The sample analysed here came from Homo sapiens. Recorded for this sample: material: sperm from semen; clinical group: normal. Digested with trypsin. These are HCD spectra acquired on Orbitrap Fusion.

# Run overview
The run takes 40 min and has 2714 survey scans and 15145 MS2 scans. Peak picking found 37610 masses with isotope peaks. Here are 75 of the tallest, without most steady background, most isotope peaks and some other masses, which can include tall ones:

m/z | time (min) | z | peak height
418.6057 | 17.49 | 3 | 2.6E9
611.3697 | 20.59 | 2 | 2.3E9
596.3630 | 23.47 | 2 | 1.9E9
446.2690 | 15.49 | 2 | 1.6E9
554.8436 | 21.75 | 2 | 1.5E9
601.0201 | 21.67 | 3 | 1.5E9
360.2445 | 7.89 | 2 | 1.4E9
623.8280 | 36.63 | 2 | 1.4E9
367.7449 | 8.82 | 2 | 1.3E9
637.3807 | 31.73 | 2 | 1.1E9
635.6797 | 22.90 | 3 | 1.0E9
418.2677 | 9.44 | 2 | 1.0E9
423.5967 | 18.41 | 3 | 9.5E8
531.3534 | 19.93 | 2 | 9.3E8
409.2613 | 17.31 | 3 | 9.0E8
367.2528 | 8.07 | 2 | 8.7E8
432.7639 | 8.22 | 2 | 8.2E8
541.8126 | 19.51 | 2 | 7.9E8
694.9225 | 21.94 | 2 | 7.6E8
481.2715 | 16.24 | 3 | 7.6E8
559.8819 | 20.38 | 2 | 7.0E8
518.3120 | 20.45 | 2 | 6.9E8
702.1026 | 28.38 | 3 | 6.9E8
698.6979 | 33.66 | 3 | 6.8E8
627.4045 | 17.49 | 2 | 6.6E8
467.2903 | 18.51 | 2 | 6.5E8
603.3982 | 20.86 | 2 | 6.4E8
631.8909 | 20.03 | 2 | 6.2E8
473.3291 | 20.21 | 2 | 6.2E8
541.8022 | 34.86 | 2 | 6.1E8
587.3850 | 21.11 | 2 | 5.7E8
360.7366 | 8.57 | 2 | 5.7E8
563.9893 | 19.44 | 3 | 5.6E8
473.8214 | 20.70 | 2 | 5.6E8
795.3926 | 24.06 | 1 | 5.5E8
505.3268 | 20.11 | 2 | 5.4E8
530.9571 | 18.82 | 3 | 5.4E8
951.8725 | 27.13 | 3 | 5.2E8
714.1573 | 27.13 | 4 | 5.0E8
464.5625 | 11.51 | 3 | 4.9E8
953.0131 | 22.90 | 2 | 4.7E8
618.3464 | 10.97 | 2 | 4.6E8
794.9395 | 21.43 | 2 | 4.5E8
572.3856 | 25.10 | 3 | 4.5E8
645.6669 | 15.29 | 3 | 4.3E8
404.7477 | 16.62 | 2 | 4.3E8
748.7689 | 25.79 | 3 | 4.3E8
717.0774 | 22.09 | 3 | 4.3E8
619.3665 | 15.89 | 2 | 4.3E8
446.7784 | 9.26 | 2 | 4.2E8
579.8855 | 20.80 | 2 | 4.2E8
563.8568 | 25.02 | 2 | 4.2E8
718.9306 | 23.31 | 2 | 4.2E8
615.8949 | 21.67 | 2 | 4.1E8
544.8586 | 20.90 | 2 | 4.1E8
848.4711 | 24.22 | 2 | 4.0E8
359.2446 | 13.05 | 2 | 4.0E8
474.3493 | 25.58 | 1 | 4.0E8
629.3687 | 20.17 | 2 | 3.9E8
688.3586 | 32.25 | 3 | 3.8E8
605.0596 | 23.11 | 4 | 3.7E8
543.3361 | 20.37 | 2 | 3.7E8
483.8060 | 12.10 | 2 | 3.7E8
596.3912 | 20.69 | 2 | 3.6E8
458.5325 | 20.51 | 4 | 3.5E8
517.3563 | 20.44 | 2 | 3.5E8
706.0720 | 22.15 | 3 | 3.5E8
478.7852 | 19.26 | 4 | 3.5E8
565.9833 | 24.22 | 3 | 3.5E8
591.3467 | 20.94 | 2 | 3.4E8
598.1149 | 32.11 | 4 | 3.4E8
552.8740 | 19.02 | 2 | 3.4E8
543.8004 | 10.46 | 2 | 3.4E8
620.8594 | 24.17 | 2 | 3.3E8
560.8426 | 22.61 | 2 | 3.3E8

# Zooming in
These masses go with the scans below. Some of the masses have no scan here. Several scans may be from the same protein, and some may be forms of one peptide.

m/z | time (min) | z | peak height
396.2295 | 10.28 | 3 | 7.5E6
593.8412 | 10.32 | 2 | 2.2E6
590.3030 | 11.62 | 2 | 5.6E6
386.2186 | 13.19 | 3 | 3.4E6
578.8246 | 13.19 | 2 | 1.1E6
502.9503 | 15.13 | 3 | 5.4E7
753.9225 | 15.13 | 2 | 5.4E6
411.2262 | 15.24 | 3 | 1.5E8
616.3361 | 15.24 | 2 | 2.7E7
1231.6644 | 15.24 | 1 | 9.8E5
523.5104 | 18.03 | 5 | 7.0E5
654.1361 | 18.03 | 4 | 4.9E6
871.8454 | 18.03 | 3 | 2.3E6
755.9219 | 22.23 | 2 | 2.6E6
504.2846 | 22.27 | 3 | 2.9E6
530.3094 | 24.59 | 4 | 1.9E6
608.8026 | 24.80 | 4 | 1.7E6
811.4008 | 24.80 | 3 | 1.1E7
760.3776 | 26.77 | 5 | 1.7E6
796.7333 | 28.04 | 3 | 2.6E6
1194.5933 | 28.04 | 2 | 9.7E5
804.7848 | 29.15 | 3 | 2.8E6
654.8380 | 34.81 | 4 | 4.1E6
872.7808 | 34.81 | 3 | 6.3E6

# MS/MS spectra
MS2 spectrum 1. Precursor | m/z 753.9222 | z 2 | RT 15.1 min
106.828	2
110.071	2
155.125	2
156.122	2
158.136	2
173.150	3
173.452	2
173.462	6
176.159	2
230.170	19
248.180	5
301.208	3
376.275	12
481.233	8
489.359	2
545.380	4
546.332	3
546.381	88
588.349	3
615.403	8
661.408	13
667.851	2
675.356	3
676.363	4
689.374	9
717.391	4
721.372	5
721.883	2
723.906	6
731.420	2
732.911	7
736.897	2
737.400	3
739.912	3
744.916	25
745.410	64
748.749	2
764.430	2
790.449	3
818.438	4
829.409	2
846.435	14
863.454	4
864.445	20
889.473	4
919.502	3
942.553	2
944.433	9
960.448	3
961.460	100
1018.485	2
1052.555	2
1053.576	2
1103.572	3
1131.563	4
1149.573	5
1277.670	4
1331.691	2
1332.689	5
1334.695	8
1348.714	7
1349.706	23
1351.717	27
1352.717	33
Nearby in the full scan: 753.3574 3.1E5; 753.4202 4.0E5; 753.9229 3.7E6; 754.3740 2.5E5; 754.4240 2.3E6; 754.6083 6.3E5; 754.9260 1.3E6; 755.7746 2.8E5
Likeliest peptide: [+229.1629]-AMREEN[+0.9840]GLK[+229.1629]
Est. probability: 99%
Protein: Glutamine synthetase (GLUL, P15104)
Fragment assignments:
tag ion	230.170
b1	301.208
y1	376.275
b6^2	481.233
y2	489.359
y3	546.381
b3	588.349
y4	661.408
b4	717.391
parent-H2O^2	744.916
parent-NH3^2	745.410
y5	790.449
a5	818.438
b5-NH3	829.409
b5	846.435
b6-NH3	944.433
b6	961.460
b7	1018.485
a8	1103.572
b8	1131.563

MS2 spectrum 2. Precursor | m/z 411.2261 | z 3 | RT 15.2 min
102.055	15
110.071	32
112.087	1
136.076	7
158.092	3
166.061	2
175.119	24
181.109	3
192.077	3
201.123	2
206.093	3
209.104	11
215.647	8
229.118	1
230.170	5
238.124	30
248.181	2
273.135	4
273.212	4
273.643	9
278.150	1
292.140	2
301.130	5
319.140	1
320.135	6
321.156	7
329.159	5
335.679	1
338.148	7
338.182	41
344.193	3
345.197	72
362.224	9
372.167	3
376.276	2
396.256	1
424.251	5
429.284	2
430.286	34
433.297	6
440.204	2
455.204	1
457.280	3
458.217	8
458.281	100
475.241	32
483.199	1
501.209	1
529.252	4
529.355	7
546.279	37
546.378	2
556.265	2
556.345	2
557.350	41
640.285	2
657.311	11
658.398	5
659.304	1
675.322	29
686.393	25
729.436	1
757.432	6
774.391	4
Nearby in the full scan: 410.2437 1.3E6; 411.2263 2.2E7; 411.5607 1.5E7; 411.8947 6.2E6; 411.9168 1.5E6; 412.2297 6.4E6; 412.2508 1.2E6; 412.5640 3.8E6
Likeliest peptide: [+229.1629]-DIVEAHYR
Est. probability: 99%
Protein: Glutamine synthetase (GLUL, P15104)
Fragment assignments:
E immonium	102.055
H immonium	110.071
R-NH3 immonium	112.087
Y immonium	136.076
y1-NH3	158.092
y1	175.119
int AH-CO	181.109
int VE-CO	201.123
int AH	209.104
int VE	229.118
tag ion	230.170
y3^2	238.124
int HY-CO	273.135
y4^2	273.643
int HY	301.130
int EAH-H2O	320.135
y2-NH3	321.156
y5-H2O^2	329.159
int EAH	338.148
y2	338.182
b1	345.197
int AHY	372.167
a2	430.286
y3-NH3	458.217
b2	458.281
y3	475.241
int EAHY	501.209
y4-NH3	529.252
a3	529.355
y4	546.279
b3	557.350
y5-H2O	657.311
a4	658.398
y5	675.322
b4	686.393
a5	729.436
b5	757.432
y6	774.391

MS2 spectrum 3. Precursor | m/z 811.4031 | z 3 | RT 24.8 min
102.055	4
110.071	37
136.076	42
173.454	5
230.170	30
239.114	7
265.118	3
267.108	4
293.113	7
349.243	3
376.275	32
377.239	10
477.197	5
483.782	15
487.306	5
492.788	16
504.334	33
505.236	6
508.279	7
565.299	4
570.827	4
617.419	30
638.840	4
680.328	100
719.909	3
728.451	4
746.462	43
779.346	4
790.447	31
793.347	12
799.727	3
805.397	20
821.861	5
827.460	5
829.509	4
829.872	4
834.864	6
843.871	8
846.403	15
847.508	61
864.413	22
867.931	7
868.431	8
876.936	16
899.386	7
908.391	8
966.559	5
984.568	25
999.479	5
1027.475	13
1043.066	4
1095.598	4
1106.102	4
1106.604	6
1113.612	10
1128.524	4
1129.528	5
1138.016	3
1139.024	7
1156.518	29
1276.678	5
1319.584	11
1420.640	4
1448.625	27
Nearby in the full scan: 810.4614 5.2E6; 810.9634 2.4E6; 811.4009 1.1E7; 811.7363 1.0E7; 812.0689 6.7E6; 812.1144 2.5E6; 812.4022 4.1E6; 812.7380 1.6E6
Likeliest peptide: [+229.1629]-FMGDPSYEYEHTELQK[+229.1629]
Est. probability: 99%
Protein: Radial spoke head protein 9 homolog (RSPH9, Q9H1X1)
Fragment assignments:
E immonium	102.055
H immonium	110.071
Y immonium	136.076
tag ion	230.170
int HT	239.114
int YE-CO	265.118
int EH	267.108
int YE	293.113
a1	349.243
y1	376.275
b1	377.239
int PSYE	477.197
y6-H2O^2	483.782
y2-NH3	487.306
y6^2	492.788
y2	504.334
b2	508.279
b3	565.299
y3	617.419
y8^2	638.840
b4	680.328
y4-H2O	728.451
y4	746.462
b11^2	793.347
parent-H2O^3	805.397
b12-H2O^2	834.864
b12^2	843.871
b6-H2O	846.403
y5	847.508
b6	864.413
y12-H2O^2	867.931
y12-NH3^2	868.431
y12^2	876.936
b13-H2O^2	899.386
b13^2	908.391
y6-H2O	966.559
y6	984.568
a7	999.479
b7	1027.475
y7-H2O	1095.598
y7	1113.612
a8	1128.524
a8 13C	1129.528
b8	1156.518
y8	1276.678
b9	1319.584
b10	1448.625

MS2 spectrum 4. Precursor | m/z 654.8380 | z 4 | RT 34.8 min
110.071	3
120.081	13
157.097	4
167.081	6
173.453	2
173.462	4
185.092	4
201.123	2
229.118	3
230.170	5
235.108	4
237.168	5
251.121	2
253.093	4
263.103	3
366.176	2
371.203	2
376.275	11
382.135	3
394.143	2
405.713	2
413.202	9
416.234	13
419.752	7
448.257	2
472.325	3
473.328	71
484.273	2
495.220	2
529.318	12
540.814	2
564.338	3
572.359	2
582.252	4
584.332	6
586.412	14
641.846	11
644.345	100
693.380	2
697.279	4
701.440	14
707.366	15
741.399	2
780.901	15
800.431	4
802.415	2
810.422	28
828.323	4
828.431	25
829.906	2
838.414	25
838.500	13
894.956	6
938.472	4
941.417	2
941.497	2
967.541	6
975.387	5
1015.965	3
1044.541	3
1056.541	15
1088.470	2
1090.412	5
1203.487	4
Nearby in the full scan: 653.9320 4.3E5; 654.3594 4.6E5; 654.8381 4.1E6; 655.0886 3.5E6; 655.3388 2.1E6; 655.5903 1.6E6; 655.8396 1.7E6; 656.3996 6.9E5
Likeliest peptide: [+229.1629]-ADLDPSLDFMDSLEHDIPK[+229.1629]
Est. probability: 99%
Protein: Radial spoke head protein 9 homolog (RSPH9, Q9H1X1)
Fragment assignments:
H immonium	110.071
F immonium	120.081
int PS-CO	157.097
int PS-H2O	167.081
int PS	185.092
int SL	201.123
int DL	229.118
tag ion	230.170
int DF-CO	235.108
y2^2	237.168
int HD	253.093
int DF	263.103
int HDI	366.176
y1	376.275
int EHD	382.135
int DFM	394.143
int LDPS	413.202
b2	416.234
y5^2	419.752
y2	473.328
y6^2	484.273
int LEHD	495.220
b3	529.318
y7^2	540.814
y8^2	584.332
y3	586.412
y9^2	641.846
b4	644.345
y4	701.440
y10^2	707.366
b5	741.399
y11^2	780.901
a6	800.431
b6-H2O	810.422
b6	828.431
y12-NH3^2	829.906
y12^2	838.414
y5	838.500
y13^2	894.956
y14^2	938.472
y6	967.541
b16^2	1015.965
b8	1056.541
Further peaks fit a co-eluting peptide: [+229.1629]-TLNDELEIIEGMK[+229.1629], charge 3, m/z 655.03; its peaks: y3 564.338, y4 693.380, b5 802.415, b7 1044.541

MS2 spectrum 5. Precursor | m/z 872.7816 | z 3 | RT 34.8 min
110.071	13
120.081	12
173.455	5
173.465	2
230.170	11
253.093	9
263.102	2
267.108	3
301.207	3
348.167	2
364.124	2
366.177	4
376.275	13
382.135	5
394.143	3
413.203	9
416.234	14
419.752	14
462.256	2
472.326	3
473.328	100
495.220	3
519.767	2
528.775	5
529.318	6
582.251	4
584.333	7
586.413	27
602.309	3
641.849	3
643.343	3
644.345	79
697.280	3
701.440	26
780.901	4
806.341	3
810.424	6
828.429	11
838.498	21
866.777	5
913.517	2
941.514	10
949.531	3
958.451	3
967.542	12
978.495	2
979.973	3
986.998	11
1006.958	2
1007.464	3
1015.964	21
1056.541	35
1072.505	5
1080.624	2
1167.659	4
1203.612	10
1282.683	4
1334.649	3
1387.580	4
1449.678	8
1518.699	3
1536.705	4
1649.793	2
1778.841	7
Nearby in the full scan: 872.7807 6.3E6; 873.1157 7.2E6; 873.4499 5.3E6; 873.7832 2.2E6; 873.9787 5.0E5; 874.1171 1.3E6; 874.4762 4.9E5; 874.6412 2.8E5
The same neutral mass as scan 4, in a different charge state and at about the same time. The peaks in common include scan 4's y3, y4, y5, y5^2, y6, y8^2, y9^2 and y11^2.
Likeliest peptide: [+229.1629]-ADLDPSLDFMDSLEHDIPK[+229.1629]
Est. probability: 99%
Protein: Radial spoke head protein 9 homolog (RSPH9, Q9H1X1)
Fragment assignments:
H immonium	110.071
F immonium	120.081
tag ion	230.170
int HD	253.093
int DF	263.102
int EH	267.108
b1	301.207
int EHD-H2O	364.124
int HDI	366.177
y1	376.275
int EHD	382.135
int DFM	394.143
int LDPS	413.203
b2	416.234
y5^2	419.752
y2	473.328
int LEHD	495.220
b3	529.318
y8^2	584.333
y3	586.413
y9^2	641.849
b4	644.345
y4	701.440
y11^2	780.901
b6-H2O	810.424
b6	828.429
y5	838.498
parent-H2O^3	866.777
a7	913.517
b7	941.514
y6-H2O	949.531
b15^2	958.451
y6	967.542
y15^2	986.998
b16-H2O^2	1006.958
b16-H2O^2 13C	1007.464
b16^2	1015.964
b8	1056.541
b17^2	1072.505
y7	1080.624
y8	1167.659
b9	1203.612
y9	1282.683
b10	1334.649
b11	1449.678
b12-H2O	1518.699
b12	1536.705
b13	1649.793
b14	1778.841

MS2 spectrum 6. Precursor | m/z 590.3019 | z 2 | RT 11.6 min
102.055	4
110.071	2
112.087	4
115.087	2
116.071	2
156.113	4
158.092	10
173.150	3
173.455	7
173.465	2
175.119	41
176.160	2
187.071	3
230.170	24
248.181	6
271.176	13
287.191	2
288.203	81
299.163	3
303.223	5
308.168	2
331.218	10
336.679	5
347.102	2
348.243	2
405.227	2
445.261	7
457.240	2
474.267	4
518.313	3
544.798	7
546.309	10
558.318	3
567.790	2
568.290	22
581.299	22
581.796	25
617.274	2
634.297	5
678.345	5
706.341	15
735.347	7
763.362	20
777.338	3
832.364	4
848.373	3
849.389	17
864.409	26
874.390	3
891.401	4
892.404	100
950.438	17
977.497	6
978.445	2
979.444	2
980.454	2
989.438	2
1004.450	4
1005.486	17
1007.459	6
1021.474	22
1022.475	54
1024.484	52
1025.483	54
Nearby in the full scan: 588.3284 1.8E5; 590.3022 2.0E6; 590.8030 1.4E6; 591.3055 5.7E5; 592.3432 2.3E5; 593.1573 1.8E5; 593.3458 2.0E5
Likeliest peptide: [+229.1629]-TNTC[+57.0215]GELR
Est. probability: 99%
Protein: Aspartate--tRNA ligase, mitochondrial (DARS2, Q6PI48)
Fragment assignments:
E immonium	102.055
R-NH3 immonium	112.087
y1-NH3	158.092
y1	175.119
int GE	187.071
tag ion	230.170
y2-NH3	271.176
y2	288.203
a1	303.223
b1	331.218
int C[+57.0215]GE	347.102
b2	445.261
y4-NH3	457.240
y4	474.267
a3	518.313
b3	546.309
parent-H2O^2	581.299
parent-NH3^2	581.796
y5-NH3	617.274
y5	634.297
a4	678.345
b4	706.341
y6	735.347
b5	763.362
y7-NH3	832.364
y7	849.389
a6	864.409
b6-H2O	874.390
b6	892.404
a7	977.497
b7	1005.486

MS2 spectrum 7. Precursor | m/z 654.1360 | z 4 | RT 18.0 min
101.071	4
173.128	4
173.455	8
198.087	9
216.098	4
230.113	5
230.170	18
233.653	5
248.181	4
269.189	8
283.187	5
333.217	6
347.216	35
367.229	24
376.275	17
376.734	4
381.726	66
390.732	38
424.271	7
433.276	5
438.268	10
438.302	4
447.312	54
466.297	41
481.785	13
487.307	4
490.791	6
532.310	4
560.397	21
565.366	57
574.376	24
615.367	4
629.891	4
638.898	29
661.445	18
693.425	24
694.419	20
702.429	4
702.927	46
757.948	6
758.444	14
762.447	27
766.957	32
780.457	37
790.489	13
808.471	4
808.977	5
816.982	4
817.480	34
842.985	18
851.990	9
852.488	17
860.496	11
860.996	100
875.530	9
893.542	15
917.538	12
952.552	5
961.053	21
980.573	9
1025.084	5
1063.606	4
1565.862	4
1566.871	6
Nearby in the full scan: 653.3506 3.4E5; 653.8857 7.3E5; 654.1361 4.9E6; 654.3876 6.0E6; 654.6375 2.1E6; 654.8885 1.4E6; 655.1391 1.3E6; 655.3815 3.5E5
Likeliest peptide: [+229.1629]-HVVQSISTQQEK[+229.1629]ETIAK[+229.1629]
Est. probability: 99%
Protein: ATP synthase peripheral stalk subunit b, mitochondrial (ATP5PB, P24539)
Fragment assignments:
Q immonium	101.071
int QS-H2O	198.087
int QS	216.098
int TQ	230.113
tag ion	230.170
b2^2	233.653
b3^2	283.187
b4^2	347.216
b1	367.229
y1	376.275
b5-H2O^2	381.726
b5^2	390.732
b6-H2O^2	438.268
a2	438.302
y2	447.312
b2	466.297
b7-H2O^2	481.785
int EK[+229.1629]	487.307
b7^2	490.791
b8-H2O^2	532.310
y3	560.397
b3	565.366
y6^2	574.376
int QEK[+229.1629]	615.367
y7-H2O^2	629.891
y7^2	638.898
y4	661.445
b4	693.425
y8-NH3^2	694.419
y8^2	702.927
y9-H2O^2	757.948
y9-NH3^2	758.444
b5-H2O	762.447
y9^2	766.957
b5	780.457
y5	790.489
y10-H2O^2	808.471
y10-H2O^2 13C	808.977
y10^2	817.480
y11-H2O^2	851.990
y11-NH3^2	852.488
y11^2	860.996
b6-H2O	875.530
b6	893.542
y12^2	917.538
y13^2	961.053
b7	980.573
y14^2	1025.084
b8-H2O	1063.606

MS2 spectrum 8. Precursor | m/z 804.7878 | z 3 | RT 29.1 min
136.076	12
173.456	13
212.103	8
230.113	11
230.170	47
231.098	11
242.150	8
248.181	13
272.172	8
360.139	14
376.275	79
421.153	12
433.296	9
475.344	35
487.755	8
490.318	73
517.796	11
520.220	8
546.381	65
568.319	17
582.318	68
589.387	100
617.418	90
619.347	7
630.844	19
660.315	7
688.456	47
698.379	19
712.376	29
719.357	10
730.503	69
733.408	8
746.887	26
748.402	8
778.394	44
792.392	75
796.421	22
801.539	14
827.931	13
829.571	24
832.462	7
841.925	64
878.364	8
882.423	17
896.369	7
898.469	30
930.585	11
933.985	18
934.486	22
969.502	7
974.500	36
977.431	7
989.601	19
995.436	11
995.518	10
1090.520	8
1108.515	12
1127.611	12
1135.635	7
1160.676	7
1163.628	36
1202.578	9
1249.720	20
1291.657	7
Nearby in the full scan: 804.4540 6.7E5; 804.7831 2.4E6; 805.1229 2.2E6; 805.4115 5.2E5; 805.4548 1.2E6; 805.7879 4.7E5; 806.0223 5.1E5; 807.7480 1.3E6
Likeliest peptide: [+229.1629]-C[+57.0215]K[+229.1629]WTEPYC[+57.0215]VIAAVK[+229.1629]
Est. probability: 99%
Protein: Lymphocyte antigen 6K (LY6K, Q17RY6)
Fragment assignments:
Y immonium	136.076
tag ion	230.170
int TE	231.098
int AAV	242.150
y1	376.275
int PYC[+57.0215]	421.153
y2	475.344
b4^2	517.796
int PYC[+57.0215]V	520.220
y3	546.381
y8-NH3^2	568.319
b5^2	582.318
y4	617.418
b6^2	630.844
b7^2	712.376
y5	730.503
b8^2	792.392
y6	829.571
b9^2	841.925
b10^2	898.469
b11^2	933.985
b11^2 13C	934.486
b12^2	969.502
y7	989.601
y8-NH3	1135.635
b5	1163.628
y9	1249.720

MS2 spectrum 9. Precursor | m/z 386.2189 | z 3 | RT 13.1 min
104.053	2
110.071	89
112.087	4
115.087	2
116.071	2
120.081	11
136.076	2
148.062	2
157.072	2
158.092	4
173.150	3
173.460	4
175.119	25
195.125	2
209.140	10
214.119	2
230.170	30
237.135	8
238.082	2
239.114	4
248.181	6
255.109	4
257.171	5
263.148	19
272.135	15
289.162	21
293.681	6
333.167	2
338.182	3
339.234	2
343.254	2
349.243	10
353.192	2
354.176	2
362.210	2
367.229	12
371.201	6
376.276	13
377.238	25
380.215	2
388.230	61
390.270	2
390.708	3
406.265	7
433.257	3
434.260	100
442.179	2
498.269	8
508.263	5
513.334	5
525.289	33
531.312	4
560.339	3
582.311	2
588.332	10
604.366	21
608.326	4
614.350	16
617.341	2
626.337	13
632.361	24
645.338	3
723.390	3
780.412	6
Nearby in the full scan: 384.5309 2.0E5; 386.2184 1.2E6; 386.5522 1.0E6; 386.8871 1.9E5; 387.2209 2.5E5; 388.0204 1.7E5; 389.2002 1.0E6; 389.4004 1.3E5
Likeliest peptide: [+229.1629]-FGPTHVNR
Est. probability: 99%
Protein: Radial spoke head protein 9 homolog (RSPH9, Q9H1X1)
Fragment assignments:
H immonium	110.071
R-NH3 immonium	112.087
F immonium	120.081
y1-NH3	158.092
y1	175.119
int HV-CO	209.140
int VN	214.119
tag ion	230.170
int HV	237.135
int TH	239.114
y4^2	263.148
y2-NH3	272.135
y2	289.162
int THV	338.182
a1	349.243
y6-H2O^2	353.192
y3-NH3	371.201
b1	377.238
parent-H2O^3	380.215
y3	388.230
y7^2	390.708
a2	406.265
b2	434.260
y4-NH3	508.263
y4	525.289
b3	531.312
a4	604.366
y5-H2O	608.326
b4-H2O	614.350
y5	626.337
b4	632.361
y6	723.390
y7	780.412

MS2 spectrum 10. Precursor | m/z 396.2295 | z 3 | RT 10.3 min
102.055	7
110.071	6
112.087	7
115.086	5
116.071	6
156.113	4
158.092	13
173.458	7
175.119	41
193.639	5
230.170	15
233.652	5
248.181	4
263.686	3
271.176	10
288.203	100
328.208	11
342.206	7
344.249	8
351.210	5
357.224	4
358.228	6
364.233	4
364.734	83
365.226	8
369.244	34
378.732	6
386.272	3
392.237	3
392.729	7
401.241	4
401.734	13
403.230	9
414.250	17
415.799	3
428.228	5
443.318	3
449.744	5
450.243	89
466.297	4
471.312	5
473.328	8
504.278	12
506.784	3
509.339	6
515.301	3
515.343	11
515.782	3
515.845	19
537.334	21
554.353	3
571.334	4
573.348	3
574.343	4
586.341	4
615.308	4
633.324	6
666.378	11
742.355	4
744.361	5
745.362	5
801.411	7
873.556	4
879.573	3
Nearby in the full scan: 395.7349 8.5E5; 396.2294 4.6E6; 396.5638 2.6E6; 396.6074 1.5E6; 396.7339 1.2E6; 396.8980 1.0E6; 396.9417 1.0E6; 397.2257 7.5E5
Likeliest peptide: [+229.1629]-RPAETN[+0.9840]LR
Est. probability: 99%
Protein: Glutamine synthetase (GLUL, P15104)
Fragment assignments:
E immonium	102.055
R-NH3 immonium	112.087
y1-NH3	158.092
y1	175.119
b1^2	193.639
tag ion	230.170
b2-NH3^2	233.652
y2-NH3	271.176
y2	288.203
b4^2	342.206
b1	386.272
b5^2	392.729
y3	403.230
b6^2	450.243
b2-NH3	466.297
y4	504.278
b7^2	506.784
b3-NH3	537.334
y5-H2O	615.308
y5	633.324
b4-NH3	666.378
y7	801.411

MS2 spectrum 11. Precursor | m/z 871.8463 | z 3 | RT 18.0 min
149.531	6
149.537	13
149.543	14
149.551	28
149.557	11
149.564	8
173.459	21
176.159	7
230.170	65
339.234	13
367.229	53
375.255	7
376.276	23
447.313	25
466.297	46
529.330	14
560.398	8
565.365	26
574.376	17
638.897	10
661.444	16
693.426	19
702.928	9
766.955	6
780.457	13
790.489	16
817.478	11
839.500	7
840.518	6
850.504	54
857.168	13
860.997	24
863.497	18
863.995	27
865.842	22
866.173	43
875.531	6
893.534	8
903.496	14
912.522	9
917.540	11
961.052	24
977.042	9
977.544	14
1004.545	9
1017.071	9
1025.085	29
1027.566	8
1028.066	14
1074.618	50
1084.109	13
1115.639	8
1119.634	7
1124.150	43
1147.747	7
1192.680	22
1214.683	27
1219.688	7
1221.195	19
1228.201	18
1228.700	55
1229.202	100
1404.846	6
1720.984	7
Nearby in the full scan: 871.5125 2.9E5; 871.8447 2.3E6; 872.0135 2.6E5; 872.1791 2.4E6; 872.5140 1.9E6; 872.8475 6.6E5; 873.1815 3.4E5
Same neutral mass as scan 7, at another charge and at about the same time. Shared peaks include that scan's y7^2, y8^2, y9^2, y10^2, y11^2, y12^2, y13^2 and y14^2.
Likeliest peptide: [+229.1629]-HVVQSISTQQEK[+229.1629]ETIAK[+229.1629]
Est. probability: 99%
Protein: ATP synthase peripheral stalk subunit b, mitochondrial (ATP5PB, P24539)
Fragment assignments:
tag ion	230.170
a1	339.234
b1	367.229
y1	376.276
y2	447.313
b2	466.297
y3	560.398
b3	565.365
y6^2	574.376
y7^2	638.897
y4	661.444
b4	693.426
y8^2	702.928
y9^2	766.955
b5	780.457
y5	790.489
y10^2	817.478
y11^2	860.997
parent-H2O^3	865.842
parent-NH3^3	866.173
b6-H2O	875.531
b6	893.534
b12^2	912.522
y12^2	917.540
y13^2	961.052
b13^2	977.042
b13^2 13C	977.544
y14^2	1025.085
b14^2	1027.566
b14^2 13C	1028.066
y15^2	1074.618
b15^2	1084.109
y16-NH3^2	1115.639
b16^2	1119.634
y16^2	1124.150
y6	1147.747
y8	1404.846
y11	1720.984

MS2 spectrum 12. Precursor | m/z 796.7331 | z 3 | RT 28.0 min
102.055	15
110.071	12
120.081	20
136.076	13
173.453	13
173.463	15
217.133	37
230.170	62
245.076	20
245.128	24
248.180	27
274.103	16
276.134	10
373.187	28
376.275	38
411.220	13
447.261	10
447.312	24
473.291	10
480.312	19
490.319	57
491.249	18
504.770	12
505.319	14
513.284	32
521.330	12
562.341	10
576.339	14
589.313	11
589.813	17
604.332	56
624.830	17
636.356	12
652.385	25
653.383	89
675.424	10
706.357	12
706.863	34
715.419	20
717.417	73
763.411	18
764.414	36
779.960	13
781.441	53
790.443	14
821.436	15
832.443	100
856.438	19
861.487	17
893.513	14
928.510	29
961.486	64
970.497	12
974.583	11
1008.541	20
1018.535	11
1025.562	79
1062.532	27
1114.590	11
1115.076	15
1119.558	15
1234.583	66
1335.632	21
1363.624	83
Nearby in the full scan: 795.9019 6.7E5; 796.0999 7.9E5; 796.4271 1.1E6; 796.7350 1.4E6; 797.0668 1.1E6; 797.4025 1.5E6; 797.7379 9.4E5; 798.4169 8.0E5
Likeliest peptide: [+229.1629]-TC[+57.0215]LLN[+0.9840]ETGDEPFQYK[+229.1629]N
Est. probability: 99%
Protein: Glutamine synthetase (GLUL, P15104)
Fragment assignments:
E immonium	102.055
F immonium	120.081
Y immonium	136.076
int PF-CO	217.133
tag ion	230.170
int N[+0.9840]E	245.076
int PF	245.128
int TGD	274.103
int FQ	276.134
int PFQ	373.187
y2-NH3	473.291
y2	490.319
b2	491.249
y6-NH3^2	504.770
y6^2	513.284
int YK[+229.1629]	521.330
a3	576.339
b3	604.332
y3-NH3	636.356
y3	653.383
b4	717.417
y4-NH3	764.414
y4	781.441
b5	832.443
int PFQYK[+229.1629]	893.513
y5	928.510
b6	961.486
y6-NH3	1008.541
y6	1025.562
b7	1062.532
b8	1119.558
b9	1234.583
a10	1335.632
b10	1363.624

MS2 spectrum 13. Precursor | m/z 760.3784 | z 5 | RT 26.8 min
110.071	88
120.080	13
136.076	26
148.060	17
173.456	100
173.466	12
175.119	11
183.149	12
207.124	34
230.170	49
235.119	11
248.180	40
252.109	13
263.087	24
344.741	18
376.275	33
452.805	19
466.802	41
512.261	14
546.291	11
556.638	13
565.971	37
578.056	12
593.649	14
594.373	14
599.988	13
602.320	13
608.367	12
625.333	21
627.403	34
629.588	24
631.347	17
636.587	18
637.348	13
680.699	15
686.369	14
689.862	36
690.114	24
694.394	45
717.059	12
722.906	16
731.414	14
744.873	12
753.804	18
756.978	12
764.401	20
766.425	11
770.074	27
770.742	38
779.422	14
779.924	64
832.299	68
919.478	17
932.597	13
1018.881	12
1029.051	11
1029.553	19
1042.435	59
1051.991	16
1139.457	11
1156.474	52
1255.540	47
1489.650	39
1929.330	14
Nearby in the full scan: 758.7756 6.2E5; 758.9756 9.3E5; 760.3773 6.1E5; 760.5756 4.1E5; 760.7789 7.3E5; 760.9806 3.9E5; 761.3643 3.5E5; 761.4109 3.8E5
Likeliest peptide: unidentified

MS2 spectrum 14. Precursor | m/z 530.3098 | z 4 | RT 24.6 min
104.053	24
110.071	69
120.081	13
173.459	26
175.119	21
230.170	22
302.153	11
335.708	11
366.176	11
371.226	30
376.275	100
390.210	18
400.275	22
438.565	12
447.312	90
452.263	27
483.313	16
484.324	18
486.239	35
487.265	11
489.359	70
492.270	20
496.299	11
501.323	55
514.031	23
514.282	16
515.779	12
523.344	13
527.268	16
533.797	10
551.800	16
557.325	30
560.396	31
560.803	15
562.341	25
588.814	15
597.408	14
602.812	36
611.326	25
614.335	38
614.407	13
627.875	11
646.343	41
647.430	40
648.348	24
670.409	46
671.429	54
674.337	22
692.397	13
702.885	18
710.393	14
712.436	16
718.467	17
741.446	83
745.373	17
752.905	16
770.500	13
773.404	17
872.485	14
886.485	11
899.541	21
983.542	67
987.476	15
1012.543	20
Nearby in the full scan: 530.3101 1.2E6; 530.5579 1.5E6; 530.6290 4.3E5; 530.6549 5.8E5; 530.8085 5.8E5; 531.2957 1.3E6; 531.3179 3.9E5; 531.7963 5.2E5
Likeliest peptide: [+229.1629]-VATLGVEVHPLVFHTNR
Est. probability: 90%
Protein: GTP-binding nuclear protein Ran (RAN, P62826)
Fragment assignments:
H immonium	110.071
F immonium	120.081
y1	175.119
tag ion	230.170
int EVH	366.176
int TLGV	371.226
y3	390.210
b2	400.275
b3-H2O	483.313
y8^2	492.270
b3	501.323
y4	527.268
y9-H2O^2	551.800
y9^2	560.803
b4	614.407
b5	671.429
y5	674.337
y13^2	752.905
b6	770.500
y6	773.404
y7	886.485
b7	899.541
y8	983.542

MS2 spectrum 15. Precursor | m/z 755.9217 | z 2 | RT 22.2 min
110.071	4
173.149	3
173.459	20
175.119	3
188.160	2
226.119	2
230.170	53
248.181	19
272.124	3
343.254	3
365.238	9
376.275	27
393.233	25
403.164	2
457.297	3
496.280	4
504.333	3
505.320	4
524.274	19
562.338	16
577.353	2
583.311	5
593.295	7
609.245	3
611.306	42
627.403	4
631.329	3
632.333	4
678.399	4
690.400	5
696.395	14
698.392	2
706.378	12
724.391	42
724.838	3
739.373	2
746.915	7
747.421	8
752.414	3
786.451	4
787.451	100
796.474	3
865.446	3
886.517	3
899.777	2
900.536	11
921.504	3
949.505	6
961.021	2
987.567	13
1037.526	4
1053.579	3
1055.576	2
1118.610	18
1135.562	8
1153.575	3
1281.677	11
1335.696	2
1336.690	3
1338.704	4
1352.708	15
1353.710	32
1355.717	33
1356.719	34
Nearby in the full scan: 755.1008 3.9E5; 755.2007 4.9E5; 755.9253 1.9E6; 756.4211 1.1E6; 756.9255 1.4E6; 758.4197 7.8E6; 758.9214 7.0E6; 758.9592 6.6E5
Likeliest peptide: [+229.1629]-YMSLPQGEK[+229.1629]
Est. probability: 99%
Protein: Glutamine synthetase (GLUL, P15104)
Fragment assignments:
int PQ	226.119
tag ion	230.170
a1	365.238
y1	376.275
b1	393.233
a2	496.280
y2	505.320
b2	524.274
y3	562.338
a3	583.311
b3-H2O	593.295
b3	611.306
y4	690.400
a4	696.395
b4-H2O	706.378
b4	724.391
parent-H2O^2	746.915
parent-H2O^2 13C	747.421
y5	787.451
y6	900.536
a6	921.504
b6	949.505
y7	987.567
y8	1118.610
b8	1135.562

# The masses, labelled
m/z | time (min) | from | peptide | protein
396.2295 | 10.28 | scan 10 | [+229.1629]-RPAETN[+0.9840]LR | GLUL
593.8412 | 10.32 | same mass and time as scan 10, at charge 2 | [+229.1629]-RPAETN[+0.9840]LR | GLUL
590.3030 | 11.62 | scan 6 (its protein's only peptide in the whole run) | [+229.1629]-TNTC[+57.0215]GELR | DARS2 (rests on one peptide)
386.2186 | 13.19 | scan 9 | [+229.1629]-FGPTHVNR | RSPH9
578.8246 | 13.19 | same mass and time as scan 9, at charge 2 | [+229.1629]-FGPTHVNR | RSPH9
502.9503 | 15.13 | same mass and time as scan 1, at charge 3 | [+229.1629]-AMREEN[+0.9840]GLK[+229.1629] | GLUL
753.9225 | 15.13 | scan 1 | [+229.1629]-AMREEN[+0.9840]GLK[+229.1629] | GLUL
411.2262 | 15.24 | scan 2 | [+229.1629]-DIVEAHYR | GLUL
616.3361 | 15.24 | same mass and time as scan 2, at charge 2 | [+229.1629]-DIVEAHYR | GLUL
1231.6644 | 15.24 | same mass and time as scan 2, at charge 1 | [+229.1629]-DIVEAHYR | GLUL
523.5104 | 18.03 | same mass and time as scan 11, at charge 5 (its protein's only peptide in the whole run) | [+229.1629]-HVVQSISTQQEK[+229.1629]ETIAK[+229.1629] | ATP5PB (rests on one peptide)
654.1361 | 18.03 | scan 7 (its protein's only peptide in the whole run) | [+229.1629]-HVVQSISTQQEK[+229.1629]ETIAK[+229.1629] | ATP5PB (rests on one peptide)
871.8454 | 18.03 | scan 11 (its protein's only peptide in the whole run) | [+229.1629]-HVVQSISTQQEK[+229.1629]ETIAK[+229.1629] | ATP5PB (rests on one peptide)
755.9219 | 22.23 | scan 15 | [+229.1629]-YMSLPQGEK[+229.1629] | GLUL
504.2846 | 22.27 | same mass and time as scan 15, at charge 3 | [+229.1629]-YMSLPQGEK[+229.1629] | GLUL
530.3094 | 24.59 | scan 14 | [+229.1629]-VATLGVEVHPLVFHTNR | RAN
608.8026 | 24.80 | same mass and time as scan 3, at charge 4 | [+229.1629]-FMGDPSYEYEHTELQK[+229.1629] | RSPH9
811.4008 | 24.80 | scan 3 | [+229.1629]-FMGDPSYEYEHTELQK[+229.1629] | RSPH9
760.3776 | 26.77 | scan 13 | unassigned | -
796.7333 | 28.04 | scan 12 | [+229.1629]-TC[+57.0215]LLN[+0.9840]ETGDEPFQYK[+229.1629]N | GLUL
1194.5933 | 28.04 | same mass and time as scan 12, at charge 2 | [+229.1629]-TC[+57.0215]LLN[+0.9840]ETGDEPFQYK[+229.1629]N | GLUL
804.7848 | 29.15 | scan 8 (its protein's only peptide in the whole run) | [+229.1629]-C[+57.0215]K[+229.1629]WTEPYC[+57.0215]VIAAVK[+229.1629] | LY6K (rests on one peptide)
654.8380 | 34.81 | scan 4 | [+229.1629]-ADLDPSLDFMDSLEHDIPK[+229.1629] | RSPH9
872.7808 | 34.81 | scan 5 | [+229.1629]-ADLDPSLDFMDSLEHDIPK[+229.1629] | RSPH9

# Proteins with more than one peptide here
- Scans 1, 2, 10, 12 and 15: 5 peptides of Glutamine synthetase (GLUL, P15104). These scans cover residues 17-25, 107-114, 174-181, 260-268 and 358-373 of its 373 residues.
- Scans 3, 4, 5 and 9: 3 peptides of Radial spoke head protein 9 homolog (RSPH9, Q9H1X1). These scans cover residues 103-118, 164-171 and 205-223 of its 276 residues.